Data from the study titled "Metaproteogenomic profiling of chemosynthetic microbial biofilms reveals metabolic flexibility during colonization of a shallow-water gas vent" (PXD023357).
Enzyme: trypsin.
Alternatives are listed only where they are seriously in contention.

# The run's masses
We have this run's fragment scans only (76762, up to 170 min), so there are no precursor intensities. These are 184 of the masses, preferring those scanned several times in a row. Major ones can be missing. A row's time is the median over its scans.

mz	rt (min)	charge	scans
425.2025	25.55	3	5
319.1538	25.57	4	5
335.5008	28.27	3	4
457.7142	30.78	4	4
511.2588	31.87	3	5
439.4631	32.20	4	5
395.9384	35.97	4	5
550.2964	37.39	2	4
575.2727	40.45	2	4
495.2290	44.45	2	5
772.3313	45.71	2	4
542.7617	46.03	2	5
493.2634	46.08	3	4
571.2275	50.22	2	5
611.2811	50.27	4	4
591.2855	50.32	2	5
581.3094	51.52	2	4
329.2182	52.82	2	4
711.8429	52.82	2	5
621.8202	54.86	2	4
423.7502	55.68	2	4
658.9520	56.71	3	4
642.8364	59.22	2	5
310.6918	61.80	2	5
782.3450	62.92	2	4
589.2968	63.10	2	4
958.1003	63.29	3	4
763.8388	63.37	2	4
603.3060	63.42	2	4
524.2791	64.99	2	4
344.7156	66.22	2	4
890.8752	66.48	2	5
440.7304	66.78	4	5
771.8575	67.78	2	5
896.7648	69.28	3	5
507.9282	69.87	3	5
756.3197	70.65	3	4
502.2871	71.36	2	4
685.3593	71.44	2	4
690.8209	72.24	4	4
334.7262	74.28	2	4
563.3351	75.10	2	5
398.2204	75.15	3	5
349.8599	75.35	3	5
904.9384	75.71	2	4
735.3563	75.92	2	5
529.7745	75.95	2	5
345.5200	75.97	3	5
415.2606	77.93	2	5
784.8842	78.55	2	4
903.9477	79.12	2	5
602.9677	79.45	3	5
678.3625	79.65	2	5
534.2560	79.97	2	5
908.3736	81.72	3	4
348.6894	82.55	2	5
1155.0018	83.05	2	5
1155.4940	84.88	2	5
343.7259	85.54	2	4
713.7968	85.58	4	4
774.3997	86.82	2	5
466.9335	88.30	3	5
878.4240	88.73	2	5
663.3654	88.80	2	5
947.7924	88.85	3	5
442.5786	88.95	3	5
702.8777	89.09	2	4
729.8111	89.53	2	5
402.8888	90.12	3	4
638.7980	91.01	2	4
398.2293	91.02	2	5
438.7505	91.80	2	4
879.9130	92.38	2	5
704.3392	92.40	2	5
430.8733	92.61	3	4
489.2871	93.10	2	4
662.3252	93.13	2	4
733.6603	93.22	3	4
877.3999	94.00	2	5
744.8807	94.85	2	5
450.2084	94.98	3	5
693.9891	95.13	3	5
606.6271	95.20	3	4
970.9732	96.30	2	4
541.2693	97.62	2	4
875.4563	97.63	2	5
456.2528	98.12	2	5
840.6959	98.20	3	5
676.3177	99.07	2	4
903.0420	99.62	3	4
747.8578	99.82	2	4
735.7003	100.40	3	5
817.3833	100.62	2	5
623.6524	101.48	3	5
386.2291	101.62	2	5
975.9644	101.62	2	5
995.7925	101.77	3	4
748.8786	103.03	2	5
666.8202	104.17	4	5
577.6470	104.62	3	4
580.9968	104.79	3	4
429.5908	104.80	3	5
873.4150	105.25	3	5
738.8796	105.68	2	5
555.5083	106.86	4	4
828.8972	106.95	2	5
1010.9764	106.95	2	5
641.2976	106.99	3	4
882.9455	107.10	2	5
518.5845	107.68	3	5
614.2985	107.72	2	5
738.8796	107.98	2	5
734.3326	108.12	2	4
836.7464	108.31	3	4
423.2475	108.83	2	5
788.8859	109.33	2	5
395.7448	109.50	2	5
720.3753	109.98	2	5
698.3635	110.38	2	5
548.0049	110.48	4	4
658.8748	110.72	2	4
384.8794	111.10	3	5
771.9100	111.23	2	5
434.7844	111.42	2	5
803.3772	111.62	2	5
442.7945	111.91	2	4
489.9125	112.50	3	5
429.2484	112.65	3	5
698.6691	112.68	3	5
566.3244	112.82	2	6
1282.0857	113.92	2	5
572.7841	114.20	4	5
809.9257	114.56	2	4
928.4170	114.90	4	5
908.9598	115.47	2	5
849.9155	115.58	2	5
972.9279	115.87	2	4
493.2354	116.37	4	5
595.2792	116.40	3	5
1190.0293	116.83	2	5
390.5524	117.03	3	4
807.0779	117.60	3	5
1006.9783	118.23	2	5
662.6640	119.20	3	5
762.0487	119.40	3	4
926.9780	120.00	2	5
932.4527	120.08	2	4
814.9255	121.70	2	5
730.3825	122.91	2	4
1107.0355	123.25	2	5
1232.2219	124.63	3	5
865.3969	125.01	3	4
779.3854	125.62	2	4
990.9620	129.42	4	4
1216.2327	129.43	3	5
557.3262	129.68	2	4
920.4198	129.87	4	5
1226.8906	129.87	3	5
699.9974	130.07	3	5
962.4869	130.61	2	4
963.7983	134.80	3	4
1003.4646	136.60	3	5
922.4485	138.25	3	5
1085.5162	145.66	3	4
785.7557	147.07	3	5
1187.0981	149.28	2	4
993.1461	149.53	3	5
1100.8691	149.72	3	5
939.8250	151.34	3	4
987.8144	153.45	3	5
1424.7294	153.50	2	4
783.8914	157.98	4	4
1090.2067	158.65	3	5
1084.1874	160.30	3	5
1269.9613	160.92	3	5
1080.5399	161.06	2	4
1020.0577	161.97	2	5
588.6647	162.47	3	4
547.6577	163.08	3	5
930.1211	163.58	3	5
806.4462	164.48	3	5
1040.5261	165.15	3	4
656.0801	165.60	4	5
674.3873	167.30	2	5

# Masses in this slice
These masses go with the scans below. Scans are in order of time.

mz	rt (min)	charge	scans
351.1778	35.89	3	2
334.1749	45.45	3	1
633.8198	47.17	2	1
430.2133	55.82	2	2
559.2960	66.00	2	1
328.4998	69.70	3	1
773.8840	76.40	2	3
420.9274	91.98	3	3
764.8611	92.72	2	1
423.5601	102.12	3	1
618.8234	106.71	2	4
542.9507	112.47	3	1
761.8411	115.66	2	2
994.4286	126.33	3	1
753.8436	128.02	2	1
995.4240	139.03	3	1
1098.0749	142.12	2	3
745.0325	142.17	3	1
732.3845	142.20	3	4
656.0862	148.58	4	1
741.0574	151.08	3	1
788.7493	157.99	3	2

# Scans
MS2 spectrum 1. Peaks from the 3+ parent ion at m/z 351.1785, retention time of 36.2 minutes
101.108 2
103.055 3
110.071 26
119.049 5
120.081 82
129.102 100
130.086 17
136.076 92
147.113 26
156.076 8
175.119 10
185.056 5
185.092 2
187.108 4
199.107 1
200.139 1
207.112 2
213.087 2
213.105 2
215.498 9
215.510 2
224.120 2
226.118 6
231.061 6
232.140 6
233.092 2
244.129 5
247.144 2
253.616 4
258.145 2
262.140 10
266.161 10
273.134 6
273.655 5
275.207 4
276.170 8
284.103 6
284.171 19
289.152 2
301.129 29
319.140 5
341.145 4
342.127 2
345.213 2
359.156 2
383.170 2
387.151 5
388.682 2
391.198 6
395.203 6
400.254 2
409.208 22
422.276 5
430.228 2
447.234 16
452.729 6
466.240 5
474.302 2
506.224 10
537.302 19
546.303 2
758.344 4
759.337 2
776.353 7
Top hit: FKDDVYHK
P(correct): 99%
Labelled peaks:
101.108 2 imm K
103.055 3 ?
110.071 26 imm H
119.049 5 ?
120.081 82 imm F
129.102 100 y1-H2O
130.086 17 y1-NH3
136.076 92 imm Y
147.113 26 y1
156.076 8 ?
175.119 10 ?
185.056 5 ?
185.092 2 ?
187.108 4 ?
199.107 1 ?
200.139 1 ?
207.112 2 ?
213.087 2 ?
213.105 2 ?
215.498 9 ?
215.510 2 ?
224.120 2 y3++
226.118 6 ?
231.061 6 int DD
232.140 6 ?
233.092 2 ?
244.129 5 int KD
247.144 2 ?
253.616 4 b4++
258.145 2 ?
262.140 10 ?
266.161 10 y2-H2O
273.134 6 int YH-CO
273.655 5 y4++
275.207 4 ?
276.170 8 b2
284.103 6 ?
284.171 19 y2
289.152 2 ?
301.129 29 int YH
319.140 5 ?
341.145 4 ?
342.127 2 ?
345.213 2 ?
359.156 2 int KDD
383.170 2 ?
387.151 5 ?
388.682 2 y6++
391.198 6 b3
395.203 6 ?
400.254 2 ?
409.208 22 ?
422.276 5 ?
430.228 2 ?
447.234 16 y3
452.729 6 y7++
466.240 5 ?
474.302 2 ?
506.224 10 b4
537.302 19 ?
546.303 2 y4
758.344 4 y6-H2O
759.337 2 ?
776.353 7 y6

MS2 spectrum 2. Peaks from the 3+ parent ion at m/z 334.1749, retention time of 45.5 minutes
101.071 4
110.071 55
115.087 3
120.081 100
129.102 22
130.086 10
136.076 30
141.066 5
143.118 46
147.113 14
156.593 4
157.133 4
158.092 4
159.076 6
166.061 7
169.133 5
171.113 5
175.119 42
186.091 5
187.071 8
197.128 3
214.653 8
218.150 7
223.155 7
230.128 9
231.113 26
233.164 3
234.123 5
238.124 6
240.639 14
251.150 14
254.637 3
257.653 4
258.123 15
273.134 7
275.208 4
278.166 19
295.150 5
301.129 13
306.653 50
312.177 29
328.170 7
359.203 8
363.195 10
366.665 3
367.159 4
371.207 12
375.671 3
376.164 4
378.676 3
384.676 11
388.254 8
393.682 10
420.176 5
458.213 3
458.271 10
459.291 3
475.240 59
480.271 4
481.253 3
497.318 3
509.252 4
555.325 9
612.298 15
Top hit: QFLHYHR
P(correct): 50%
Not ruled out: QFIHYHR - 50%
The I/L forms fit the peaks equally well.
Labelled peaks under the best match:
101.071 4 a1
110.071 55 imm H
115.087 3 ?
120.081 100 imm F
129.102 22 ?
130.086 10 ?
136.076 30 imm Y
141.066 5 ?
143.118 46 ?
147.113 14 ?
156.593 4 y2++
157.133 4 ?
158.092 4 y1-NH3
159.076 6 ?
166.061 7 ?
169.133 5 ?
171.113 5 ?
175.119 42 y1
186.091 5 ?
187.071 8 ?
197.128 3 ?
214.653 8 ?
218.150 7 ?
223.155 7 int LH-CO
230.128 9 ?
231.113 26 ?
233.164 3 ?
234.123 5 ?
238.124 6 y3++
240.639 14 ?
251.150 14 int LH
254.637 3 b4-H2O++
257.653 4 ?
258.123 15 b2-H2O
273.134 7 int HY-CO
275.208 4 ?
278.166 19 ?
295.150 5 y2-NH3
301.129 13 int HY
306.653 50 y4++
312.177 29 y2
328.170 7 p-H2O+++
359.203 8 ?
363.195 10 y5++
366.665 3 ?
367.159 4 ?
371.207 12 b3-H2O
375.671 3 ?
376.164 4 ?
378.676 3 ?
384.676 11 ?
388.254 8 ?
393.682 10 ?
420.176 5 ?
458.213 3 y3-NH3
458.271 10 ?
459.291 3 ?
475.240 59 y3
480.271 4 ?
481.253 3 ?
497.318 3 ?
509.252 4 b4-NH3
555.325 9 ?
612.298 15 y4

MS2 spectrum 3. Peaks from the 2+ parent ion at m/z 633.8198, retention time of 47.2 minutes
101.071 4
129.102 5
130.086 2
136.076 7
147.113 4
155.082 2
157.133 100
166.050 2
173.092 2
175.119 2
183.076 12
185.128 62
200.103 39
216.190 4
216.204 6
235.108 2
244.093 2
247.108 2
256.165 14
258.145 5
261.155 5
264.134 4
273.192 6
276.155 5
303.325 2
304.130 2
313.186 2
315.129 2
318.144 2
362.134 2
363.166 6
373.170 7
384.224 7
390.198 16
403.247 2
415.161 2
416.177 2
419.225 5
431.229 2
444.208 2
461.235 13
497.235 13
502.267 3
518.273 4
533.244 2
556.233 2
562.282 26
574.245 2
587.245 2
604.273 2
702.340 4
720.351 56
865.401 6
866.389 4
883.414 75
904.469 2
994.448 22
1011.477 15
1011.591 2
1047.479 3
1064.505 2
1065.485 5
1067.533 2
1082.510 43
Top hit: AIAQYSATANEK
P(correct): 99%
Labelled peaks:
101.071 4 imm Q
129.102 5 y1-H2O
130.086 2 y1-NH3
136.076 7 imm Y
147.113 4 y1
155.082 2 int AT-H2O
157.133 100 a2
166.050 2 ?
173.092 2 int AT
175.119 2 ?
183.076 12 ?
185.128 62 b2
200.103 39 int AQ
216.190 4 ?
216.204 6 ?
235.108 2 ?
244.093 2 int NE
247.108 2 ?
256.165 14 b3
258.145 5 y2-H2O
261.155 5 ?
264.134 4 ?
273.192 6 ?
276.155 5 y2
303.325 2 ?
304.130 2 ?
313.186 2 int IAQ
315.129 2 int ANE
318.144 2 ?
362.134 2 ?
363.166 6 int AQY
373.170 7 y3-NH3
384.224 7 b4
390.198 16 y3
403.247 2 ?
415.161 2 ?
416.177 2 int TANE
419.225 5 ?
431.229 2 ?
444.208 2 y4-NH3
461.235 13 y4
497.235 13 y9-H2O++
502.267 3 ?
518.273 4 ?
533.244 2 y10-NH3++
556.233 2 ?
562.282 26 y5
574.245 2 ?
587.245 2 ?
604.273 2 ?
702.340 4 y7-H2O
720.351 56 y7
865.401 6 y8-H2O
866.389 4 y8-NH3
883.414 75 y8
904.469 2 ?
994.448 22 y9-NH3
1011.477 15 y9
1011.591 2 ?
1047.479 3 ?
1064.505 2 y10-H2O
1065.485 5 y10-NH3
1067.533 2 ?
1082.510 43 y10

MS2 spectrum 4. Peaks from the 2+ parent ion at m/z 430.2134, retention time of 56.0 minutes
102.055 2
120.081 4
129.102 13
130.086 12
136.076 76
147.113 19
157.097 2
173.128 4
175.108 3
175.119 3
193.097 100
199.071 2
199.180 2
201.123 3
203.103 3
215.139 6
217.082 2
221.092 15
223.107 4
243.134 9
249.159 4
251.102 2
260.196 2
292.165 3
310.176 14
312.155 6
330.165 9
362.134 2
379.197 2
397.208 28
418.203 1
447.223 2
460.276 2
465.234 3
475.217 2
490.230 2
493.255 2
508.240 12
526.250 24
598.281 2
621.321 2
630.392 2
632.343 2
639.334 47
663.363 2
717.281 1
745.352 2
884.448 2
Top hit: GYLESYK
P(correct): 90%
Labelled peaks:
102.055 2 imm E
120.081 4 ?
129.102 13 y1-H2O
130.086 12 y1-NH3
136.076 76 imm Y
147.113 19 y1
157.097 2 ?
173.128 4 ?
175.108 3 ?
175.119 3 ?
193.097 100 a2
199.071 2 int ES-H2O
199.180 2 ?
201.123 3 ?
203.103 3 ?
215.139 6 int LE-CO
217.082 2 int ES
221.092 15 b2
223.107 4 int SY-CO
243.134 9 int LE
249.159 4 ?
251.102 2 int SY
260.196 2 ?
292.165 3 y2-H2O
310.176 14 y2
312.155 6 int LES-H2O
330.165 9 int LES
362.134 2 ?
379.197 2 y3-H2O
397.208 28 y3
418.203 1 ?
447.223 2 ?
460.276 2 ?
465.234 3 ?
475.217 2 ?
490.230 2 ?
493.255 2 ?
508.240 12 y4-H2O
526.250 24 y4
598.281 2 ?
621.321 2 y5-H2O
630.392 2 ?
632.343 2 ?
639.334 47 y5
663.363 2 ?
717.281 1 ?
745.352 2 ?
884.448 2 ?

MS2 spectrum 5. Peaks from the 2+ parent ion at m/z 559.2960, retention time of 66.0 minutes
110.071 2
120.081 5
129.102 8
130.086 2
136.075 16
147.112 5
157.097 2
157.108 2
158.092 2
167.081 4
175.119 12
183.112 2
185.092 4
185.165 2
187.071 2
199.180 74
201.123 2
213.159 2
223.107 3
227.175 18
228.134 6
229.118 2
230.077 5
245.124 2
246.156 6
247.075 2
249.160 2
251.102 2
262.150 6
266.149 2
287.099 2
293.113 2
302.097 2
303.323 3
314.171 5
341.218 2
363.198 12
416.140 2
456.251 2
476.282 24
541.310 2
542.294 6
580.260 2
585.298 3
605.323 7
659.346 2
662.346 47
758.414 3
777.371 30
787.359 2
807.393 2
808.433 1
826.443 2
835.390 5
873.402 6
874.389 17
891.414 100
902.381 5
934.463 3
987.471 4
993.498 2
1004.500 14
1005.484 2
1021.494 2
Top hit: LLNDGELTSR
P(correct): 99%
Labelled peaks:
110.071 2 ?
120.081 5 ?
129.102 8 ?
130.086 2 ?
136.075 16 ?
147.112 5 ?
157.097 2 ?
157.108 2 y1-H2O
158.092 2 y1-NH3
167.081 4 ?
175.119 12 y1
183.112 2 ?
185.092 4 ?
185.165 2 ?
187.071 2 int GE
199.180 74 a2
201.123 2 ?
213.159 2 ?
223.107 3 ?
227.175 18 b2
228.134 6 int LN
229.118 2 ?
230.077 5 int ND
245.124 2 y2-NH3
246.156 6 ?
247.075 2 ?
249.160 2 ?
251.102 2 ?
262.150 6 y2
266.149 2 ?
287.099 2 int NDG
293.113 2 ?
302.097 2 int DGE
303.323 3 ?
314.171 5 ?
341.218 2 b3
363.198 12 y3
416.140 2 int NDGE
456.251 2 ?
476.282 24 y4
541.310 2 ?
542.294 6 ?
580.260 2 ?
585.298 3 ?
605.323 7 y5
659.346 2 ?
662.346 47 y6
758.414 3 ?
777.371 30 y7
787.359 2 ?
807.393 2 ?
808.433 1 ?
826.443 2 ?
835.390 5 ?
873.402 6 y8-H2O
874.389 17 y8-NH3
891.414 100 y8
902.381 5 ?
934.463 3 ?
987.471 4 y9-NH3
993.498 2 ?
1004.500 14 y9
1005.484 2 ?
1021.494 2 ?

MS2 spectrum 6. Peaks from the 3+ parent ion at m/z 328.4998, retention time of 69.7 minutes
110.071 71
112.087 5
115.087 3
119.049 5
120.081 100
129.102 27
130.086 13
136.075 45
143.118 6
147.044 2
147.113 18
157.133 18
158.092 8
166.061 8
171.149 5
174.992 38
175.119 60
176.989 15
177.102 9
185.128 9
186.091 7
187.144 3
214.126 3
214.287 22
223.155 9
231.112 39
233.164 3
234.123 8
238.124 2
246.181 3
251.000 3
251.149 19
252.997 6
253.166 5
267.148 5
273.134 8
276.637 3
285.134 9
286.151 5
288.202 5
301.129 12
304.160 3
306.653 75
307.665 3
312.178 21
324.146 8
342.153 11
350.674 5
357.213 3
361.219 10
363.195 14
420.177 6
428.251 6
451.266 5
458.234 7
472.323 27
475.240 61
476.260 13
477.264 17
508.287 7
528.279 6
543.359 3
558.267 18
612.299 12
Top hit: [Gln->pyro-Glu]-QFLHYHR
P(correct): 45%
Not ruled out: [Gln->pyro-Glu]-QFIHYHR - 45%
The I/L forms fit the peaks equally well.
Labelled peaks under the best match:
110.071 71 imm H
112.087 5 imm R-NH3
115.087 3 ?
119.049 5 ?
120.081 100 imm F
129.102 27 ?
130.086 13 ?
136.075 45 imm Y
143.118 6 ?
147.044 2 ?
147.113 18 ?
157.133 18 ?
158.092 8 y1-NH3
166.061 8 ?
171.149 5 ?
174.992 38 ?
175.119 60 y1
176.989 15 ?
177.102 9 ?
185.128 9 ?
186.091 7 ?
187.144 3 ?
214.126 3 ?
214.287 22 ?
223.155 9 int LH-CO
231.112 39 a2
233.164 3 ?
234.123 8 ?
238.124 2 y3++
246.181 3 ?
251.000 3 ?
251.149 19 int LH
252.997 6 ?
253.166 5 ?
267.148 5 ?
273.134 8 int HY-CO
276.637 3 ?
285.134 9 ?
286.151 5 ?
288.202 5 ?
301.129 12 int HY
304.160 3 ?
306.653 75 y4++
307.665 3 ?
312.178 21 y2
324.146 8 ?
342.153 11 ?
350.674 5 ?
357.213 3 ?
361.219 10 ?
363.195 14 y5++
420.177 6 ?
428.251 6 ?
451.266 5 ?
458.234 7 ?
472.323 27 ?
475.240 61 y3
476.260 13 ?
477.264 17 ?
508.287 7 ?
528.279 6 ?
543.359 3 ?
558.267 18 ?
612.299 12 y4

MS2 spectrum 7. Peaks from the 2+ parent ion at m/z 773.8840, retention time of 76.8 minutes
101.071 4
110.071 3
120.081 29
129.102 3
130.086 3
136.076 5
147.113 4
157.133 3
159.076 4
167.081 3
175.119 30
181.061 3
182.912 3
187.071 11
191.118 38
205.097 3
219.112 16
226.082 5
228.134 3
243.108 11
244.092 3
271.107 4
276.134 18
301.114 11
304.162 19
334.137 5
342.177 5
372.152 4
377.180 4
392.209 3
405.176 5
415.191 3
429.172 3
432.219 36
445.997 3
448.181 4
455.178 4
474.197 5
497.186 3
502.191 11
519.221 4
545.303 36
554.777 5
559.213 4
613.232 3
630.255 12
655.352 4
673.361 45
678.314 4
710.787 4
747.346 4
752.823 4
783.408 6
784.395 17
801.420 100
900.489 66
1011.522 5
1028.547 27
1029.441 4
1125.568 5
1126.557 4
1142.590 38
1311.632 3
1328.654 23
Top hit: AFGENQVQQLQT[Formyl]R
P(correct): 90%
Labelled peaks:
101.071 4 imm Q
110.071 3 ?
120.081 29 imm F
129.102 3 ?
130.086 3 ?
136.076 5 ?
147.113 4 ?
157.133 3 ?
159.076 4 int GE-CO
167.081 3 ?
175.119 30 y1
181.061 3 ?
182.912 3 ?
187.071 11 int GE
191.118 38 a2
205.097 3 int FG
219.112 16 b2
226.082 5 int EN-H2O
228.134 3 int QV
243.108 11 int NQ
244.092 3 int EN
271.107 4 ?
276.134 18 b3
301.114 11 int GEN
304.162 19 y2
334.137 5 int FGE
342.177 5 int NQV
372.152 4 int ENQ
377.180 4 a4
392.209 3 y6-H2O++
405.176 5 b4
415.191 3 y3-NH3
429.172 3 int GENQ
432.219 36 y3
445.997 3 ?
448.181 4 int FGEN
455.178 4 ?
474.197 5 ?
497.186 3 ?
502.191 11 b5-NH3
519.221 4 b5
545.303 36 y4
554.777 5 ?
559.213 4 ?
613.232 3 ?
630.255 12 b6-NH3
655.352 4 y5-H2O
673.361 45 y5
678.314 4 ?
710.787 4 ?
747.346 4 ?
752.823 4 ?
783.408 6 y6-H2O
784.395 17 y6-NH3
801.420 100 y6
900.489 66 y7
1011.522 5 y8-NH3
1028.547 27 y8
1029.441 4 ?
1125.568 5 y9-NH3
1126.557 4 ?
1142.590 38 y9
1311.632 3 y11-NH3
1328.654 23 y11

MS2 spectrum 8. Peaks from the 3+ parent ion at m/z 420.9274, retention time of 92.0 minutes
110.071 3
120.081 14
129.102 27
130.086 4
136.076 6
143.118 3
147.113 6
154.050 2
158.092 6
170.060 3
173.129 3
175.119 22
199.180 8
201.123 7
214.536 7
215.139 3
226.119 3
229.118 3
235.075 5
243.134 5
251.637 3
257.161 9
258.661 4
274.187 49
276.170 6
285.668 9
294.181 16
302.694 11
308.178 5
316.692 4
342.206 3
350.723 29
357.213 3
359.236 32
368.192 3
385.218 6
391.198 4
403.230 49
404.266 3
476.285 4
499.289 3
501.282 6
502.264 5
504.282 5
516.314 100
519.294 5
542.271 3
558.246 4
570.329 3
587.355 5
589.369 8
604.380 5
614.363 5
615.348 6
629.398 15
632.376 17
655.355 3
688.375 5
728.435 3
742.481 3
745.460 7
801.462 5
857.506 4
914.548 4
Top hit: KYVQILIEVR
P(correct): 40%
Not ruled out: KYVQILEIVR - 35%
The peaks leave doubt about the order of one residue pair.
Labelled peaks under the best match:
110.071 3 ?
120.081 14 ?
129.102 27 ?
130.086 4 ?
136.076 6 imm Y
143.118 3 ?
147.113 6 ?
154.050 2 ?
158.092 6 y1-NH3
170.060 3 ?
173.129 3 ?
175.119 22 y1
199.180 8 ?
201.123 7 int EV-CO
214.536 7 ?
215.139 3 int IE-CO
226.119 3 ?
229.118 3 int EV
235.075 5 ?
243.134 5 int IE
251.637 3 b4-NH3++
257.161 9 y2-NH3
258.661 4 y4++
274.187 49 y2
276.170 6 ?
285.668 9 ?
294.181 16 ?
302.694 11 ?
308.178 5 b5-NH3++
316.692 4 b5++
342.206 3 ?
350.723 29 ?
357.213 3 ?
359.236 32 ?
368.192 3 ?
385.218 6 y3-H2O
391.198 4 int YVQ
403.230 49 y3
404.266 3 ?
476.285 4 ?
499.289 3 y4-NH3
501.282 6 b4-H2O
502.264 5 b4-NH3
504.282 5 int YVQI
516.314 100 y4
519.294 5 b4
542.271 3 ?
558.246 4 ?
570.329 3 ?
587.355 5 ?
589.369 8 ?
604.380 5 a5
614.363 5 b5-H2O
615.348 6 b5-NH3
629.398 15 y5
632.376 17 b5
655.355 3 ?
688.375 5 ?
728.435 3 b6-NH3
742.481 3 y6
745.460 7 b6
801.462 5 ?
857.506 4 ?
914.548 4 ?

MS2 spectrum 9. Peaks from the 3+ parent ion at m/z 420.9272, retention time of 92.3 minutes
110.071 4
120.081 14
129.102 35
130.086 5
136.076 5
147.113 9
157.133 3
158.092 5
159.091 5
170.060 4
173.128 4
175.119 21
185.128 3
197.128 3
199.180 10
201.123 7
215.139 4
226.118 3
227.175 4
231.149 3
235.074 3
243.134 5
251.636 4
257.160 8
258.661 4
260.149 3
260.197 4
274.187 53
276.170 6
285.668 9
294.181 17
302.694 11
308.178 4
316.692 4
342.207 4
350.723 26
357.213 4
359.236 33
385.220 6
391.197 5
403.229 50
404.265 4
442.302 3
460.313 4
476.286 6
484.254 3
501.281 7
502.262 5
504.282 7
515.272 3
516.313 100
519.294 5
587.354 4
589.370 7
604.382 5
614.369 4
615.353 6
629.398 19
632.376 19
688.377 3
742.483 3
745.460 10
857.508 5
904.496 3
Top hit: KYVQILIEVR
P(correct): 40%
Not ruled out: KYVQILEIVR - 35%
The peaks leave doubt about the order of one residue pair.
Labelled peaks under the best match:
110.071 4 ?
120.081 14 ?
129.102 35 ?
130.086 5 ?
136.076 5 imm Y
147.113 9 ?
157.133 3 ?
158.092 5 y1-NH3
159.091 5 ?
170.060 4 ?
173.128 4 ?
175.119 21 y1
185.128 3 ?
197.128 3 ?
199.180 10 int IL-CO
201.123 7 ?
215.139 4 int IE-CO
226.118 3 ?
227.175 4 int IL
231.149 3 ?
235.074 3 ?
243.134 5 int IE
251.636 4 b4-NH3++
257.160 8 y2-NH3
258.661 4 y4++
260.149 3 b4++
260.197 4 ?
274.187 53 y2
276.170 6 ?
285.668 9 ?
294.181 17 ?
302.694 11 ?
308.178 4 b5-NH3++
316.692 4 b5++
342.207 4 ?
350.723 26 ?
357.213 4 ?
359.236 33 ?
385.220 6 y3-H2O
391.197 5 int YVQ
403.229 50 y3
404.265 4 ?
442.302 3 ?
460.313 4 ?
476.286 6 ?
484.254 3 ?
501.281 7 b4-H2O
502.262 5 b4-NH3
504.282 7 int YVQI
515.272 3 ?
516.313 100 y4
519.294 5 b4
587.354 4 ?
589.370 7 ?
604.382 5 a5
614.369 4 b5-H2O
615.353 6 b5-NH3
629.398 19 y5
632.376 19 b5
688.377 3 ?
742.483 3 y6
745.460 10 b6
857.508 5 ?
904.496 3 ?

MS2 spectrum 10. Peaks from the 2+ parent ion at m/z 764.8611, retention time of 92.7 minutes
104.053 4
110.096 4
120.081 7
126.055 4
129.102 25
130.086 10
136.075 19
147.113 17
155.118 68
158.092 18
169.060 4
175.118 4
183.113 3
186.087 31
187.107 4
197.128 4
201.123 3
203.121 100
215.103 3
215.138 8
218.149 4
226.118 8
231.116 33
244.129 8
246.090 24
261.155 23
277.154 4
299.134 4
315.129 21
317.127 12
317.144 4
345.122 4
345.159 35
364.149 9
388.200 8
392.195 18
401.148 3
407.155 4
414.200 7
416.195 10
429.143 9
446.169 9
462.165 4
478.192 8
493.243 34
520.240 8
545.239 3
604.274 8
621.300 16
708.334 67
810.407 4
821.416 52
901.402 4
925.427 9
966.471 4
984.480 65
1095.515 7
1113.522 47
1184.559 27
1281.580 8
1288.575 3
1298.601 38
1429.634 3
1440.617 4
Top hit: VMNAEYLSQTMNK
P(correct): 99%
Labelled peaks:
104.053 4 imm M
110.096 4 ?
120.081 7 ?
126.055 4 ?
129.102 25 y1-H2O
130.086 10 y1-NH3
136.075 19 imm Y
147.113 17 y1
155.118 68 ?
158.092 18 int NA-CO
169.060 4 ?
175.118 4 ?
183.113 3 int LS-H2O
186.087 31 int NA
187.107 4 ?
197.128 4 ?
201.123 3 int LS
203.121 100 a2
215.103 3 ?
215.138 8 ?
218.149 4 ?
226.118 8 ?
231.116 33 b2
244.129 8 y2-NH3
246.090 24 int MN
261.155 23 y2
277.154 4 int YL
299.134 4 int SQT-H2O
315.129 21 int NAE
317.127 12 int MNA
317.144 4 int SQT
345.122 4 ?
345.159 35 b3
364.149 9 int AEY
388.200 8 a4
392.195 18 y3
401.148 3 ?
407.155 4 ?
414.200 7 ?
416.195 10 b4
429.143 9 ?
446.169 9 int MNAE
462.165 4 ?
478.192 8 int NAEY
493.243 34 y4
520.240 8 ?
545.239 3 b5
604.274 8 y5-NH3
621.300 16 y5
708.334 67 y6
810.407 4 ?
821.416 52 y7
901.402 4 ?
925.427 9 ?
966.471 4 y8-H2O
984.480 65 y8
1095.515 7 y9-H2O
1113.522 47 y9
1184.559 27 y10
1281.580 8 y11-NH3
1288.575 3 ?
1298.601 38 y11
1429.634 3 y12
1440.617 4 ?

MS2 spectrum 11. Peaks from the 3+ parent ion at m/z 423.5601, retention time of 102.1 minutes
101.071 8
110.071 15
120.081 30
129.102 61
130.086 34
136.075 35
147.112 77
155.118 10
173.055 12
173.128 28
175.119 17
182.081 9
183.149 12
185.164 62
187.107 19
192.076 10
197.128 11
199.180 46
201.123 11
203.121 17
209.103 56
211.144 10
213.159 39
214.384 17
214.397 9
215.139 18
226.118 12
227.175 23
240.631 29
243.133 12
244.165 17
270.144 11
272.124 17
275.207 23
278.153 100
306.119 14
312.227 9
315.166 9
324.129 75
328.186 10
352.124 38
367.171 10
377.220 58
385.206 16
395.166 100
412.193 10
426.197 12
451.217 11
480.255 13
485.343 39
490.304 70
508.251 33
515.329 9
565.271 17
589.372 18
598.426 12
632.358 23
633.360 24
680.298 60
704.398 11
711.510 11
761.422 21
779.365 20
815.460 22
Top hit: AHDAIGDVLVMK
P(correct): 98%
Labelled peaks:
101.071 8 ?
110.071 15 imm H
120.081 30 ?
129.102 61 y1-H2O
130.086 34 y1-NH3
136.075 35 ?
147.112 77 y1
155.118 10 ?
173.055 12 int GD
173.128 28 ?
175.119 17 ?
182.081 9 ?
183.149 12 ?
185.164 62 int VL-CO
187.107 19 ?
192.076 10 ?
197.128 11 ?
199.180 46 ?
201.123 11 ?
203.121 17 ?
209.103 56 b2
211.144 10 ?
213.159 39 int VL
214.384 17 ?
214.397 9 ?
215.139 18 ?
226.118 12 ?
227.175 23 ?
240.631 29 ?
243.133 12 ?
244.165 17 ?
270.144 11 ?
272.124 17 int GDV
275.207 23 ?
278.153 100 y2
306.119 14 b3-H2O
312.227 9 int VLV
315.166 9 ?
324.129 75 b3
328.186 10 int DVL
352.124 38 ?
367.171 10 a4
377.220 58 y3
385.206 16 int IGDV
395.166 100 b4
412.193 10 ?
426.197 12 ?
451.217 11 ?
480.255 13 a5
485.343 39 ?
490.304 70 y4
508.251 33 b5
515.329 9 ?
565.271 17 b6
589.372 18 y5
598.426 12 ?
632.358 23 ?
633.360 24 ?
680.298 60 b7
704.398 11 y6
711.510 11 ?
761.422 21 y7
779.365 20 b8
815.460 22 ?

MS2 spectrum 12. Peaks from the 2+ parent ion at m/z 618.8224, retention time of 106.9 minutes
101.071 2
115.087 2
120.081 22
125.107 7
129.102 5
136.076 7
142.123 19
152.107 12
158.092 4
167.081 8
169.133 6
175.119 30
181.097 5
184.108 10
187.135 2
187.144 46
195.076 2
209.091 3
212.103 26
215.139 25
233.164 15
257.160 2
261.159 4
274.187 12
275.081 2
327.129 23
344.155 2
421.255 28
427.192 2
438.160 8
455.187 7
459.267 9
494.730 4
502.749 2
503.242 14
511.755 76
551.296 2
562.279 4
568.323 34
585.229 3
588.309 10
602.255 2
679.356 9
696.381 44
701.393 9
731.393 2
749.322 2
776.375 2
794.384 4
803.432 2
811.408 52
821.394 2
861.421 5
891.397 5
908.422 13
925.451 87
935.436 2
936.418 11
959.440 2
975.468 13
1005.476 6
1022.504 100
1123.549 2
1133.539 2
Top hit: LTPNDQFFVR
P(correct): 99%
Labelled peaks:
101.071 2 imm Q
115.087 2 ?
120.081 22 imm F
125.107 7 ?
129.102 5 ?
136.076 7 ?
142.123 19 ?
152.107 12 ?
158.092 4 y1-NH3
167.081 8 ?
169.133 6 ?
175.119 30 y1
181.097 5 ?
184.108 10 int PN-CO
187.135 2 ?
187.144 46 a2
195.076 2 ?
209.091 3 ?
212.103 26 int PN
215.139 25 b2
233.164 15 ?
257.160 2 y2-NH3
261.159 4 ?
274.187 12 y2
275.081 2 ?
327.129 23 int PND
344.155 2 ?
421.255 28 y3
427.192 2 ?
438.160 8 ?
455.187 7 int PNDQ
459.267 9 ?
494.730 4 ?
502.749 2 y8-H2O++
503.242 14 y8-NH3++
511.755 76 y8++
551.296 2 y4-NH3
562.279 4 y9++
568.323 34 y4
585.229 3 ?
588.309 10 ?
602.255 2 int PNDQF
679.356 9 y5-NH3
696.381 44 y5
701.393 9 ?
731.393 2 ?
749.322 2 int PNDQFF
776.375 2 ?
794.384 4 y6-NH3
803.432 2 ?
811.408 52 y6
821.394 2 ?
861.421 5 ?
891.397 5 ?
908.422 13 y7-NH3
925.451 87 y7
935.436 2 ?
936.418 11 ?
959.440 2 ?
975.468 13 ?
1005.476 6 y8-NH3
1022.504 100 y8
1123.549 2 y9
1133.539 2 ?

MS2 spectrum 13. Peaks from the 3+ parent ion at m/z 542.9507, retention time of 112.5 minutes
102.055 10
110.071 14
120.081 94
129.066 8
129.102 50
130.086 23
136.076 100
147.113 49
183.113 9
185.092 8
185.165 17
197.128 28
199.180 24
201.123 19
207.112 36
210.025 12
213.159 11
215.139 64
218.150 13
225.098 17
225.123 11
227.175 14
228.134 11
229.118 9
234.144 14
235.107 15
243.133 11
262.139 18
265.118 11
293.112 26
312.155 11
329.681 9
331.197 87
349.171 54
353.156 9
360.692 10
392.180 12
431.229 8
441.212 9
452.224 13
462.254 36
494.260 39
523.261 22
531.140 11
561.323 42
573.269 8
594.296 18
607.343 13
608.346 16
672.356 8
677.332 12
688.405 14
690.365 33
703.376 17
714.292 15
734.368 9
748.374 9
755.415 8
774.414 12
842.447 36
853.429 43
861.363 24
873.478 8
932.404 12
Top hit: FKEINAAYEVLSDK
P(correct): 99%
Labelled peaks:
102.055 10 imm E
110.071 14 ?
120.081 94 imm F
129.066 8 ?
129.102 50 y1-H2O
130.086 23 y1-NH3
136.076 100 imm Y
147.113 49 y1
183.113 9 ?
185.092 8 ?
185.165 17 ?
197.128 28 ?
199.180 24 ?
201.123 19 ?
207.112 36 ?
210.025 12 ?
213.159 11 ?
215.139 64 ?
218.150 13 ?
225.098 17 ?
225.123 11 ?
227.175 14 ?
228.134 11 ?
229.118 9 ?
234.144 14 ?
235.107 15 ?
243.133 11 ?
262.139 18 y2
265.118 11 ?
293.112 26 ?
312.155 11 ?
329.681 9 ?
331.197 87 ?
349.171 54 y3
353.156 9 ?
360.692 10 ?
392.180 12 int YEV
431.229 8 ?
441.212 9 ?
452.224 13 ?
462.254 36 y4
494.260 39 ?
523.261 22 ?
531.140 11 ?
561.323 42 y5
573.269 8 ?
594.296 18 ?
607.343 13 ?
608.346 16 ?
672.356 8 y6-H2O
677.332 12 ?
688.405 14 ?
690.365 33 y6
703.376 17 b6
714.292 15 ?
734.368 9 ?
748.374 9 ?
755.415 8 ?
774.414 12 b7
842.447 36 ?
853.429 43 y7
861.363 24 ?
873.478 8 ?
932.404 12 ?

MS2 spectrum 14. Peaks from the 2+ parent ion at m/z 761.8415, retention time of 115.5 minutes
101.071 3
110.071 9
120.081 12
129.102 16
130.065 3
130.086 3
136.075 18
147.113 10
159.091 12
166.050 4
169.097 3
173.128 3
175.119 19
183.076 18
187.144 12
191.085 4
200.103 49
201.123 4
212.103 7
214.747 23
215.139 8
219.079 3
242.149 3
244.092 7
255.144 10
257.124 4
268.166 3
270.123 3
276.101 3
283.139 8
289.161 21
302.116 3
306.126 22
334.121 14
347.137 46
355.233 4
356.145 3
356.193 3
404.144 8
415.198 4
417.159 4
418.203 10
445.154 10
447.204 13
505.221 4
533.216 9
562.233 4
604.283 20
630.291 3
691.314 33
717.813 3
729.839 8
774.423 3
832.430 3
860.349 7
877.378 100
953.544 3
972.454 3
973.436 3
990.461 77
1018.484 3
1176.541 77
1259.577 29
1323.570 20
Top hit: AQM[Oxidation]WLDASWENR
P(correct): 99%
Labelled peaks:
101.071 3 imm Q
110.071 9 ?
120.081 12 ?
129.102 16 ?
130.065 3 ?
130.086 3 ?
136.075 18 ?
147.113 10 ?
159.091 12 imm W
166.050 4 ?
169.097 3 ?
173.128 3 ?
175.119 19 y1
183.076 18 b2-NH3
187.144 12 ?
191.085 4 ?
200.103 49 b2
201.123 4 ?
212.103 7 ?
214.747 23 ?
215.139 8 ?
219.079 3 ?
242.149 3 ?
244.092 7 int EN
255.144 10 ?
257.124 4 ?
268.166 3 ?
270.123 3 ?
276.101 3 int QM[Oxidation]
283.139 8 b3-CH4SO
289.161 21 y2
302.116 3 ?
306.126 22 int M[Oxidation]W-CO
334.121 14 int M[Oxidation]W
347.137 46 b3
355.233 4 ?
356.145 3 ?
356.193 3 ?
404.144 8 ?
415.198 4 int WLD
417.159 4 ?
418.203 10 y3
445.154 10 ?
447.204 13 int M[Oxidation]WL
505.221 4 a4
533.216 9 b4
562.233 4 int M[Oxidation]WLD
604.283 20 y4
630.291 3 ?
691.314 33 y5
717.813 3 y11-NH3++
729.839 8 p-CH4SO++
774.423 3 ?
832.430 3 ?
860.349 7 y7-NH3
877.378 100 y7
953.544 3 ?
972.454 3 y8-H2O
973.436 3 y8-NH3
990.461 77 y8
1018.484 3 ?
1176.541 77 y9
1259.577 29 y10-CH4SO
1323.570 20 y10

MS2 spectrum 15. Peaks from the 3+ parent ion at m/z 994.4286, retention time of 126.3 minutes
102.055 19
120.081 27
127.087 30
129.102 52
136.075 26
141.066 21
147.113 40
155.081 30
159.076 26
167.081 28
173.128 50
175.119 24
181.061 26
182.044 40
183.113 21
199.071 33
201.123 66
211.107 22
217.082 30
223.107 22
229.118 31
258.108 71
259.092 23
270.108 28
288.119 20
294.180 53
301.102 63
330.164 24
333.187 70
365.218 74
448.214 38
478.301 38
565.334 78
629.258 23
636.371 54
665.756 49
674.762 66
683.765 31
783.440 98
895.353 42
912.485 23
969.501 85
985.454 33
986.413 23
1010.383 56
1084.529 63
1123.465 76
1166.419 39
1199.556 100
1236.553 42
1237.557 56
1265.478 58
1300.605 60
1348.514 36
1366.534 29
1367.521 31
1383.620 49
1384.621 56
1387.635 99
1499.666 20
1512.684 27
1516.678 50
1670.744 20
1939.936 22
Top hit: GTMMDDEEQEVTVESTDDGEFASLAFK
P(correct): 90%
Labelled peaks:
102.055 19 imm E
120.081 27 imm F
127.087 30 ?
129.102 52 y1-H2O
136.075 26 ?
141.066 21 b2-H2O
147.113 40 y1
155.081 30 ?
159.076 26 b2
167.081 28 ?
173.128 50 int VT-CO
175.119 24 ?
181.061 26 ?
182.044 40 ?
183.113 21 y3++
199.071 33 int ES-H2O
201.123 66 int VT
211.107 22 int EV-H2O
217.082 30 int ES
223.107 22 ?
229.118 31 int EV
258.108 71 int EQ
259.092 23 int EE
270.108 28 ?
288.119 20 ?
294.180 53 y2
301.102 63 ?
330.164 24 int EVT
333.187 70 ?
365.218 74 y3
448.214 38 ?
478.301 38 y4
565.334 78 y5
629.258 23 ?
636.371 54 y6
665.756 49 ?
674.762 66 ?
683.765 31 ?
783.440 98 y7
895.353 42 ?
912.485 23 y8
969.501 85 y9
985.454 33 ?
986.413 23 ?
1010.383 56 ?
1084.529 63 y10
1123.465 76 ?
1166.419 39 ?
1199.556 100 y11
1236.553 42 ?
1237.557 56 ?
1265.478 58 ?
1300.605 60 y12
1348.514 36 ?
1366.534 29 ?
1367.521 31 ?
1383.620 49 ?
1384.621 56 ?
1387.635 99 y13
1499.666 20 ?
1512.684 27 ?
1516.678 50 y14
1670.744 20 ?
1939.936 22 ?

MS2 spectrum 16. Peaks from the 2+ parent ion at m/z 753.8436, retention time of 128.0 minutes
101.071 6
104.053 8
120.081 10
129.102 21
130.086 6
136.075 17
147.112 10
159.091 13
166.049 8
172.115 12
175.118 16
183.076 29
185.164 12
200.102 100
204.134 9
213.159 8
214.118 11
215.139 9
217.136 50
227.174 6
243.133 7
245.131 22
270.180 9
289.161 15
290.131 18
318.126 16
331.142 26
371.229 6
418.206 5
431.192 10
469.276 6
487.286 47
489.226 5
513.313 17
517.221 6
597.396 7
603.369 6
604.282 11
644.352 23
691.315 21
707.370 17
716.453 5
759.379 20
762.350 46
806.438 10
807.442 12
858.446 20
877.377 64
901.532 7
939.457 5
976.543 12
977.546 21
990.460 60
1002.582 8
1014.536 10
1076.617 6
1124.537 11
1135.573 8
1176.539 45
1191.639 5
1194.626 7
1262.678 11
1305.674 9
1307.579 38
Against scan 14, the neutral mass is about 16.00 Da lighter. Recurring here: that scan's y1, y2, y3, y4, y5, y7, y8 and y9. Moved by the same mass: that scan's b3 to 331.142, b4 to 517.221, y10 to 1307.579.
Top hit: AQMWLDASWENR
P(correct): 99%
Labelled peaks:
101.071 6 imm Q
104.053 8 imm M
120.081 10 ?
129.102 21 ?
130.086 6 ?
136.075 17 ?
147.112 10 ?
159.091 13 imm W
166.049 8 ?
172.115 12 ?
175.118 16 y1
183.076 29 b2-NH3
185.164 12 ?
200.102 100 b2
204.134 9 ?
213.159 8 ?
214.118 11 ?
215.139 9 ?
217.136 50 ?
227.174 6 ?
243.133 7 ?
245.131 22 ?
270.180 9 ?
289.161 15 y2
290.131 18 int MW-CO
318.126 16 int MW
331.142 26 b3
371.229 6 ?
418.206 5 y3
431.192 10 ?
469.276 6 ?
487.286 47 ?
489.226 5 a4
513.313 17 ?
517.221 6 b4
597.396 7 ?
603.369 6 ?
604.282 11 y4
644.352 23 ?
691.315 21 y5
707.370 17 ?
716.453 5 ?
759.379 20 ?
762.350 46 y6
806.438 10 ?
807.442 12 ?
858.446 20 ?
877.377 64 y7
901.532 7 ?
939.457 5 ?
976.543 12 ?
977.546 21 ?
990.460 60 y8
1002.582 8 ?
1014.536 10 ?
1076.617 6 ?
1124.537 11 ?
1135.573 8 ?
1176.539 45 y9
1191.639 5 ?
1194.626 7 ?
1262.678 11 ?
1305.674 9 ?
1307.579 38 y10

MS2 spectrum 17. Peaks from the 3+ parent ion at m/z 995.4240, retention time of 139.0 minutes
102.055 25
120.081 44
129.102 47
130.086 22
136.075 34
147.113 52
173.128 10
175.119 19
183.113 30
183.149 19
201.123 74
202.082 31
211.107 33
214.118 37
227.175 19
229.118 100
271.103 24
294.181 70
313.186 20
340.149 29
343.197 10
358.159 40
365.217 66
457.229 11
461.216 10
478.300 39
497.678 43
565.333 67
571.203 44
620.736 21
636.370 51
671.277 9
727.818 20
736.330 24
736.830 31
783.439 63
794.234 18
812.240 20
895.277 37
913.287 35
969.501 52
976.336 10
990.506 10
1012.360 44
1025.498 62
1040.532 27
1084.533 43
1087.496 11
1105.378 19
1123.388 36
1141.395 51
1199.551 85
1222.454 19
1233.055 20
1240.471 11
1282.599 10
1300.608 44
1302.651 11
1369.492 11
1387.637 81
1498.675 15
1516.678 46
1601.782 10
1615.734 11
Top hit: GTMMDDEEQEVTVESTDDGEFASLAFK picked at isotope +3
P(correct): 90%
Not ruled out: GTMMDDEEQ[Deamidated]EVTVESTDDGEFASLAFK picked at isotope +2 - 5%
Deamidation and a 13C precursor both add about 1 Da.
Labelled peaks under the best match:
102.055 25 imm E
120.081 44 imm F
129.102 47 y1-H2O
130.086 22 y1-NH3
136.075 34 ?
147.113 52 y1
173.128 10 int VT-CO
175.119 19 ?
183.113 30 y3++
183.149 19 ?
201.123 74 int VT
202.082 31 ?
211.107 33 int EV-H2O
214.118 37 ?
227.175 19 ?
229.118 100 int EV
271.103 24 ?
294.181 70 y2
313.186 20 ?
340.149 29 ?
343.197 10 int ASLA
358.159 40 ?
365.217 66 y3
457.229 11 ?
461.216 10 ?
478.300 39 y4
497.678 43 ?
565.333 67 y5
571.203 44 ?
620.736 21 ?
636.370 51 y6
671.277 9 ?
727.818 20 ?
736.330 24 ?
736.830 31 ?
783.439 63 y7
794.234 18 ?
812.240 20 ?
895.277 37 ?
913.287 35 ?
969.501 52 y9
976.336 10 ?
990.506 10 ?
1012.360 44 ?
1025.498 62 ?
1040.532 27 ?
1084.533 43 y10
1087.496 11 ?
1105.378 19 ?
1123.388 36 ?
1141.395 51 ?
1199.551 85 y11
1222.454 19 ?
1233.055 20 ?
1240.471 11 ?
1282.599 10 y12-H2O
1300.608 44 y12
1302.651 11 ?
1369.492 11 ?
1387.637 81 y13
1498.675 15 y14-H2O
1516.678 46 y14
1601.782 10 ?
1615.734 11 y15

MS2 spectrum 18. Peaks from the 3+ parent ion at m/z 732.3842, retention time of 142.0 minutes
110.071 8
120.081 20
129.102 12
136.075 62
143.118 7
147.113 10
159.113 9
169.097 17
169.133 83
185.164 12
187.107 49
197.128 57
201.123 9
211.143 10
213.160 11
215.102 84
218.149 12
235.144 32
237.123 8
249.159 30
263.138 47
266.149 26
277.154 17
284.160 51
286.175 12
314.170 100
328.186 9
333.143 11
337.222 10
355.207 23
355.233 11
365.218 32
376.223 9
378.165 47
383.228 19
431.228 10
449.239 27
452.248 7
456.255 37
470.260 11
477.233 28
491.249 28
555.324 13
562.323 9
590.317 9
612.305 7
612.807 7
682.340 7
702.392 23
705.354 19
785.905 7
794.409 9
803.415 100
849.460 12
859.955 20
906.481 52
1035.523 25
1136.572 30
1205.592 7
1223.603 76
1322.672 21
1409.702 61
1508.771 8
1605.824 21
Top hit: VDVYIPVSVSTEGFFVTHAK
P(correct): 99%
Labelled peaks:
110.071 8 imm H
120.081 20 imm F
129.102 12 y1-H2O
136.075 62 imm Y
143.118 7 ?
147.113 10 y1
159.113 9 ?
169.097 17 ?
169.133 83 int PV-CO
185.164 12 ?
187.107 49 a2
197.128 57 int PV
201.123 9 y2-NH3
211.143 10 int IP
213.160 11 ?
215.102 84 b2
218.149 12 y2
235.144 32 int VY-CO
237.123 8 ?
249.159 30 int YI-CO
263.138 47 int VY
266.149 26 int PVS-H2O
277.154 17 int YI
284.160 51 int PVS
286.175 12 a3
314.170 100 b3
328.186 9 ?
333.143 11 ?
337.222 10 ?
355.207 23 y3
355.233 11 ?
365.218 32 ?
376.223 9 int VYI
378.165 47 int DVY
383.228 19 int PVSV
431.228 10 ?
449.239 27 a4
452.248 7 ?
456.255 37 y4
470.260 11 int PVSVS
477.233 28 b4
491.249 28 int DVYI
555.324 13 y5
562.323 9 a5
590.317 9 b5
612.305 7 y11++
612.807 7 y11++ isotope
682.340 7 ?
702.392 23 y6
705.354 19 y13++
785.905 7 ?
794.409 9 y15-H2O++
803.415 100 y15++
849.460 12 y7
859.955 20 y16++
906.481 52 y8
1035.523 25 y9
1136.572 30 y10
1205.592 7 y11-H2O
1223.603 76 y11
1322.672 21 y12
1409.702 61 y13
1508.771 8 y14
1605.824 21 y15

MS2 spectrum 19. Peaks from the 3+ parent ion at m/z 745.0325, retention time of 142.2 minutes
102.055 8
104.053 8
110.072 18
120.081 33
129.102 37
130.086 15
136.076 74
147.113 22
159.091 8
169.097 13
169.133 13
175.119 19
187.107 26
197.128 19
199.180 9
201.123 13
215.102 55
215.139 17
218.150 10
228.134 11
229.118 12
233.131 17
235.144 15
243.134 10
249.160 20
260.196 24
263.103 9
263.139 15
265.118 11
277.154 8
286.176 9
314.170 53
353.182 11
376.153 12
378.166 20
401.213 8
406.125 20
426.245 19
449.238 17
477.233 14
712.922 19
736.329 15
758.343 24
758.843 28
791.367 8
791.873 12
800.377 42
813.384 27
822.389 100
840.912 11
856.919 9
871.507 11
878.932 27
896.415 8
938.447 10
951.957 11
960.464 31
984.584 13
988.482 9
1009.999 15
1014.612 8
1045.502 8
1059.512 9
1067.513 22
Top hit: VDVYIPVSVSTEGFFVTHAK with a calcium ion in place of two protons (+37.947 Da) (unlocalised)
P(correct): 40%
Labelled peaks:
102.055 8 ?
104.053 8 ?
110.072 18 imm H
120.081 33 imm F
129.102 37 y1-H2O
130.086 15 y1-NH3
136.076 74 imm Y
147.113 22 y1
159.091 8 ?
169.097 13 ?
169.133 13 int PV-CO
175.119 19 ?
187.107 26 a2
197.128 19 int PV
199.180 9 ?
201.123 13 y2-NH3
215.102 55 b2
215.139 17 ?
218.150 10 y2
228.134 11 ?
229.118 12 ?
233.131 17 ?
235.144 15 int VY-CO
243.134 10 ?
249.160 20 int YI-CO
260.196 24 ?
263.103 9 ?
263.139 15 int VY
265.118 11 ?
277.154 8 int YI
286.176 9 a3
314.170 53 b3
353.182 11 ?
376.153 12 ?
378.166 20 int DVY
401.213 8 ?
406.125 20 ?
426.245 19 ?
449.238 17 a4
477.233 14 b4
712.922 19 ?
736.329 15 ?
758.343 24 ?
758.843 28 ?
791.367 8 ?
791.873 12 ?
800.377 42 ?
813.384 27 y15-H2O++
822.389 100 y15++
840.912 11 ?
856.919 9 ?
871.507 11 ?
878.932 27 y16++
896.415 8 ?
938.447 10 ?
951.957 11 y17-NH3++
960.464 31 y17++
984.584 13 ?
988.482 9 ?
1009.999 15 y18++
1014.612 8 ?
1045.502 8 ?
1059.512 9 ?
1067.513 22 y19++

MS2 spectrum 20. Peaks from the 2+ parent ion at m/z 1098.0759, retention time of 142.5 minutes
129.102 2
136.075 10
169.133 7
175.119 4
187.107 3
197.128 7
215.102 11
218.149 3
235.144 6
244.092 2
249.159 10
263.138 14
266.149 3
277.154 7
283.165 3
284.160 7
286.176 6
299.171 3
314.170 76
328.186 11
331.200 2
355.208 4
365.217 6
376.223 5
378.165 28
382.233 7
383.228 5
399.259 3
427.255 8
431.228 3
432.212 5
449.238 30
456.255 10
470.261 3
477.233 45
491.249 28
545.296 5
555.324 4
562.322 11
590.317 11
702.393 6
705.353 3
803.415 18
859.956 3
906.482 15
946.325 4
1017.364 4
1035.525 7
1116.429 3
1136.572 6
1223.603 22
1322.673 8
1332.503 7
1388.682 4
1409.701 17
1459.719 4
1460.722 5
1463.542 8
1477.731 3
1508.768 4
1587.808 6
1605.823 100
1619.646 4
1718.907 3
Same neutral mass as scan 18, in a different charge state and at about the same time. Recurring here: scan 18's y11, y12, y13, y13++, y14, y15, y15++ and y16++.
Top hit: VDVYIPVSVSTEGFFVTHAK
P(correct): 99%
Labelled peaks:
129.102 2 y1-H2O
136.075 10 imm Y
169.133 7 int PV-CO
175.119 4 ?
187.107 3 a2
197.128 7 int PV
215.102 11 b2
218.149 3 y2
235.144 6 int VY-CO
244.092 2 ?
249.159 10 int YI-CO
263.138 14 int VY
266.149 3 int PVS-H2O
277.154 7 int YI
283.165 3 ?
284.160 7 int PVS
286.176 6 a3
299.171 3 ?
314.170 76 b3
328.186 11 ?
331.200 2 ?
355.208 4 y3
365.217 6 ?
376.223 5 int VYI
378.165 28 int DVY
382.233 7 ?
383.228 5 int PVSV
399.259 3 ?
427.255 8 ?
431.228 3 ?
432.212 5 ?
449.238 30 a4
456.255 10 y4
470.261 3 int PVSVS
477.233 45 b4
491.249 28 int DVYI
545.296 5 ?
555.324 4 y5
562.322 11 a5
590.317 11 b5
702.393 6 y6
705.353 3 y13++
803.415 18 y15++
859.956 3 y16++
906.482 15 y8
946.325 4 ?
1017.364 4 ?
1035.525 7 y9
1116.429 3 ?
1136.572 6 y10
1223.603 22 y11
1322.673 8 y12
1332.503 7 ?
1388.682 4 ?
1409.701 17 y13
1459.719 4 ?
1460.722 5 ?
1463.542 8 ?
1477.731 3 ?
1508.768 4 y14
1587.808 6 y15-H2O
1605.823 100 y15
1619.646 4 ?
1718.907 3 y16

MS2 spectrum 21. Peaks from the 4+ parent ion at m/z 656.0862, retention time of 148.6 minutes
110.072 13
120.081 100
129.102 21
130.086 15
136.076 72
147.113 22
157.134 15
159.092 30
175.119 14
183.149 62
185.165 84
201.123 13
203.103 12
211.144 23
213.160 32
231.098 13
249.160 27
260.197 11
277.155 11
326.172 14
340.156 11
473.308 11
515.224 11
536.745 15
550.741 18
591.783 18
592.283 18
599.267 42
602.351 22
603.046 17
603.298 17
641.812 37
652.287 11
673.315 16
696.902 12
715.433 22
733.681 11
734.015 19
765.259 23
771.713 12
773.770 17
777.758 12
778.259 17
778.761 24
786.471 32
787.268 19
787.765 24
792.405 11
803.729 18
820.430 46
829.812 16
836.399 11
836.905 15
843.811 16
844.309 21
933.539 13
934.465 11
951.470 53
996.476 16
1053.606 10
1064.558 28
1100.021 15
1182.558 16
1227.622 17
Top hit: IVPIDSEHFGLWYLMGERPFSK
P(correct): 90%
Labelled peaks:
110.072 13 imm H
120.081 100 imm F
129.102 21 y1-H2O
130.086 15 y1-NH3
136.076 72 imm Y
147.113 22 y1
157.134 15 ?
159.092 30 imm W
175.119 14 ?
183.149 62 int PI-CO
185.165 84 a2
201.123 13 ?
203.103 12 ?
211.144 23 int PI
213.160 32 b2
231.098 13 ?
249.160 27 int YL-CO
260.197 11 ?
277.155 11 int YL
326.172 14 int PID
340.156 11 ?
473.308 11 ?
515.224 11 ?
536.745 15 ?
550.741 18 ?
591.783 18 ?
592.283 18 ?
599.267 42 ?
602.351 22 ?
603.046 17 y20++++
603.298 17 y20++++ isotope
641.812 37 ?
652.287 11 ?
673.315 16 ?
696.902 12 ?
715.433 22 ?
733.681 11 y18+++
734.015 19 y18+++ isotope
765.259 23 ?
771.713 12 ?
773.770 17 ?
777.758 12 ?
778.259 17 ?
778.761 24 ?
786.471 32 ?
787.268 19 ?
787.765 24 ?
792.405 11 y13++
803.729 18 y20+++
820.430 46 y7
829.812 16 ?
836.399 11 ?
836.905 15 ?
843.811 16 ?
844.309 21 ?
933.539 13 ?
934.465 11 y15++
951.470 53 y8
996.476 16 ?
1053.606 10 ?
1064.558 28 y9
1100.021 15 y18++
1182.558 16 ?
1227.622 17 y10

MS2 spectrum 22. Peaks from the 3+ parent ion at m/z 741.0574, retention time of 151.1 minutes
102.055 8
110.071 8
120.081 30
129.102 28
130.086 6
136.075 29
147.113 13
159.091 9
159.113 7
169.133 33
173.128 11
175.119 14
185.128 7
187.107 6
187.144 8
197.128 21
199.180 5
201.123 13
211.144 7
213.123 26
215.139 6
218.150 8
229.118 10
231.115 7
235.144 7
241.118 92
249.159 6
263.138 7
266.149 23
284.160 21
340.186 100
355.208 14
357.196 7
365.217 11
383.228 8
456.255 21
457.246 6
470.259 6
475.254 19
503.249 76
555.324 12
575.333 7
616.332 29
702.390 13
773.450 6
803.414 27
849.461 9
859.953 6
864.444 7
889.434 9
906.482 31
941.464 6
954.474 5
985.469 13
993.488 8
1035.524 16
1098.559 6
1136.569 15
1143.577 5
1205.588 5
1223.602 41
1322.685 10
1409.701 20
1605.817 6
Compared with scan 20, the neutral mass is about 26.01 Da heavier. Shared peaks include that scan's y8, y9, y10, y11, y13, y15, y15++ and y16++. Moved by the same mass: scan 20's b2 to 241.118, b3 to 340.186, b4 to 503.249, b5 to 616.332.
Top hit: [Delta:H(2)C(2)]-VDVYIPVSVSTEGFFVTHAK
P(correct): 90%
Labelled peaks:
102.055 8 imm E
110.071 8 imm H
120.081 30 imm F
129.102 28 y1-H2O
130.086 6 y1-NH3
136.075 29 imm Y
147.113 13 y1
159.091 9 ?
159.113 7 int VS-CO
169.133 33 int PV-CO
173.128 11 ?
175.119 14 ?
185.128 7 ?
187.107 6 int VS
187.144 8 ?
197.128 21 int PV
199.180 5 ?
201.123 13 y2-NH3
211.144 7 int IP
213.123 26 a2
215.139 6 ?
218.150 8 y2
229.118 10 ?
231.115 7 ?
235.144 7 int VY-CO
241.118 92 b2
249.159 6 ?
263.138 7 int VY
266.149 23 int PVS-H2O
284.160 21 int PVS
340.186 100 b3
355.208 14 y3
357.196 7 ?
365.217 11 ?
383.228 8 int PVSV
456.255 21 y4
457.246 6 ?
470.259 6 int PVSVS
475.254 19 a4
503.249 76 b4
555.324 12 y5
575.333 7 ?
616.332 29 b5
702.390 13 y6
773.450 6 ?
803.414 27 y15++
849.461 9 y7
859.953 6 y16++
864.444 7 ?
889.434 9 ?
906.482 31 y8
941.464 6 ?
954.474 5 ?
985.469 13 ?
993.488 8 ?
1035.524 16 y9
1098.559 6 ?
1136.569 15 y10
1143.577 5 ?
1205.588 5 y11-H2O
1223.602 41 y11
1322.685 10 ?
1409.701 20 y13
1605.817 6 y15

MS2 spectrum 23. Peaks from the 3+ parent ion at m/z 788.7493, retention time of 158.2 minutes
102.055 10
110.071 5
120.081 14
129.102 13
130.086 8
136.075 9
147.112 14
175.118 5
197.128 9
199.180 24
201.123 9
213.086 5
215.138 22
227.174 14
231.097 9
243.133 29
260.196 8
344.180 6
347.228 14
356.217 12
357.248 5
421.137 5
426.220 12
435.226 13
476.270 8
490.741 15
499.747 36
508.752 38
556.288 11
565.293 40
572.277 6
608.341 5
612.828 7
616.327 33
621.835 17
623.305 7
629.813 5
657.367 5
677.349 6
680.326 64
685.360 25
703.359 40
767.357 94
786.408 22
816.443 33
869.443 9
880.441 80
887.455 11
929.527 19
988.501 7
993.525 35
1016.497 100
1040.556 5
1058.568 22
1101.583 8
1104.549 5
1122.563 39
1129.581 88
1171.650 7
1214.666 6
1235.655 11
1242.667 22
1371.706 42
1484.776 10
Top hit: ARQESITTELIEIISGM[Oxidation]ESLK
P(correct): 99%
Labelled peaks:
102.055 10 imm E
110.071 5 ?
120.081 14 ?
129.102 13 y1-H2O
130.086 8 y1-NH3
136.075 9 ?
147.112 14 y1
175.118 5 ?
197.128 9 int IT-H2O
199.180 24 int LI-CO
201.123 9 int SI
213.086 5 int TE-H2O
215.138 22 int IT
227.174 14 int LI
231.097 9 int TE
243.133 29 int EL
260.196 8 y2
344.180 6 int TEL
347.228 14 y3
356.217 12 int ELI
357.248 5 ?
421.137 5 int SGM[Oxidation]E
426.220 12 ?
435.226 13 b8-H2O++
476.270 8 y4
490.741 15 ?
499.747 36 b9-H2O++
508.752 38 b9++
556.288 11 b10-H2O++
565.293 40 b10++
572.277 6 b5
608.341 5 ?
612.828 7 b11-H2O++
616.327 33 y6-CH4SO
621.835 17 b11++
623.305 7 y5
629.813 5 ?
657.367 5 a6
677.349 6 b12-H2O++
680.326 64 y6
685.360 25 b6
703.359 40 y7-CH4SO
767.357 94 y7
786.408 22 b7
816.443 33 y8-CH4SO
869.443 9 b8-H2O
880.441 80 y8
887.455 11 b8
929.527 19 y9-CH4SO
988.501 7 a9
993.525 35 y9
1016.497 100 b9
1040.556 5 ?
1058.568 22 y10-CH4SO
1101.583 8 a10
1104.549 5 y10-H2O
1122.563 39 y10
1129.581 88 b10
1171.650 7 y11-CH4SO
1214.666 6 a11
1235.655 11 y11
1242.667 22 b11
1371.706 42 b12
1484.776 10 ?

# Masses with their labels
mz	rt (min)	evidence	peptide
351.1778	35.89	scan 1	FKDDVYHK
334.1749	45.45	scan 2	QFLHYHR (I or L uncertain)
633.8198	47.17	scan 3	AIAQYSATANEK
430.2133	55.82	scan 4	GYLESYK
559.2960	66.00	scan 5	LLNDGELTSR
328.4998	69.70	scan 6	[Gln->pyro-Glu]-QFLHYHR (I or L uncertain)
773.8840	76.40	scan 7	AFGENQVQQLQT[Formyl]R
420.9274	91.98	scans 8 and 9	KYVQILIEVR (only a guess)
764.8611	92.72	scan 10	VMNAEYLSQTMNK
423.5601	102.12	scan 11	AHDAIGDVLVMK
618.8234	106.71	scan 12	LTPNDQFFVR
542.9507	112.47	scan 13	FKEINAAYEVLSDK
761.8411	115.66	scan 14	AQM[Oxidation]WLDASWENR
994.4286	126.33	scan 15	GTMMDDEEQEVTVESTDDGEFASLAFK
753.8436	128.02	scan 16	AQMWLDASWENR
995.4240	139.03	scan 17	GTMMDDEEQEVTVESTDDGEFASLAFK picked at isotope +3
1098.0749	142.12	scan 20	VDVYIPVSVSTEGFFVTHAK
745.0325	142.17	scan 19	VDVYIPVSVSTEGFFVTHAK and a calcium ion in place of two protons (+37.947 Da), position not fixed by the fragments (only a guess)
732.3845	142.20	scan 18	VDVYIPVSVSTEGFFVTHAK
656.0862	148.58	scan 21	IVPIDSEHFGLWYLMGERPFSK
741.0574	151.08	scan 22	[Delta:H(2)C(2)]-VDVYIPVSVSTEGFFVTHAK
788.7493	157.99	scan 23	ARQESITTELIEIISGM[Oxidation]ESLK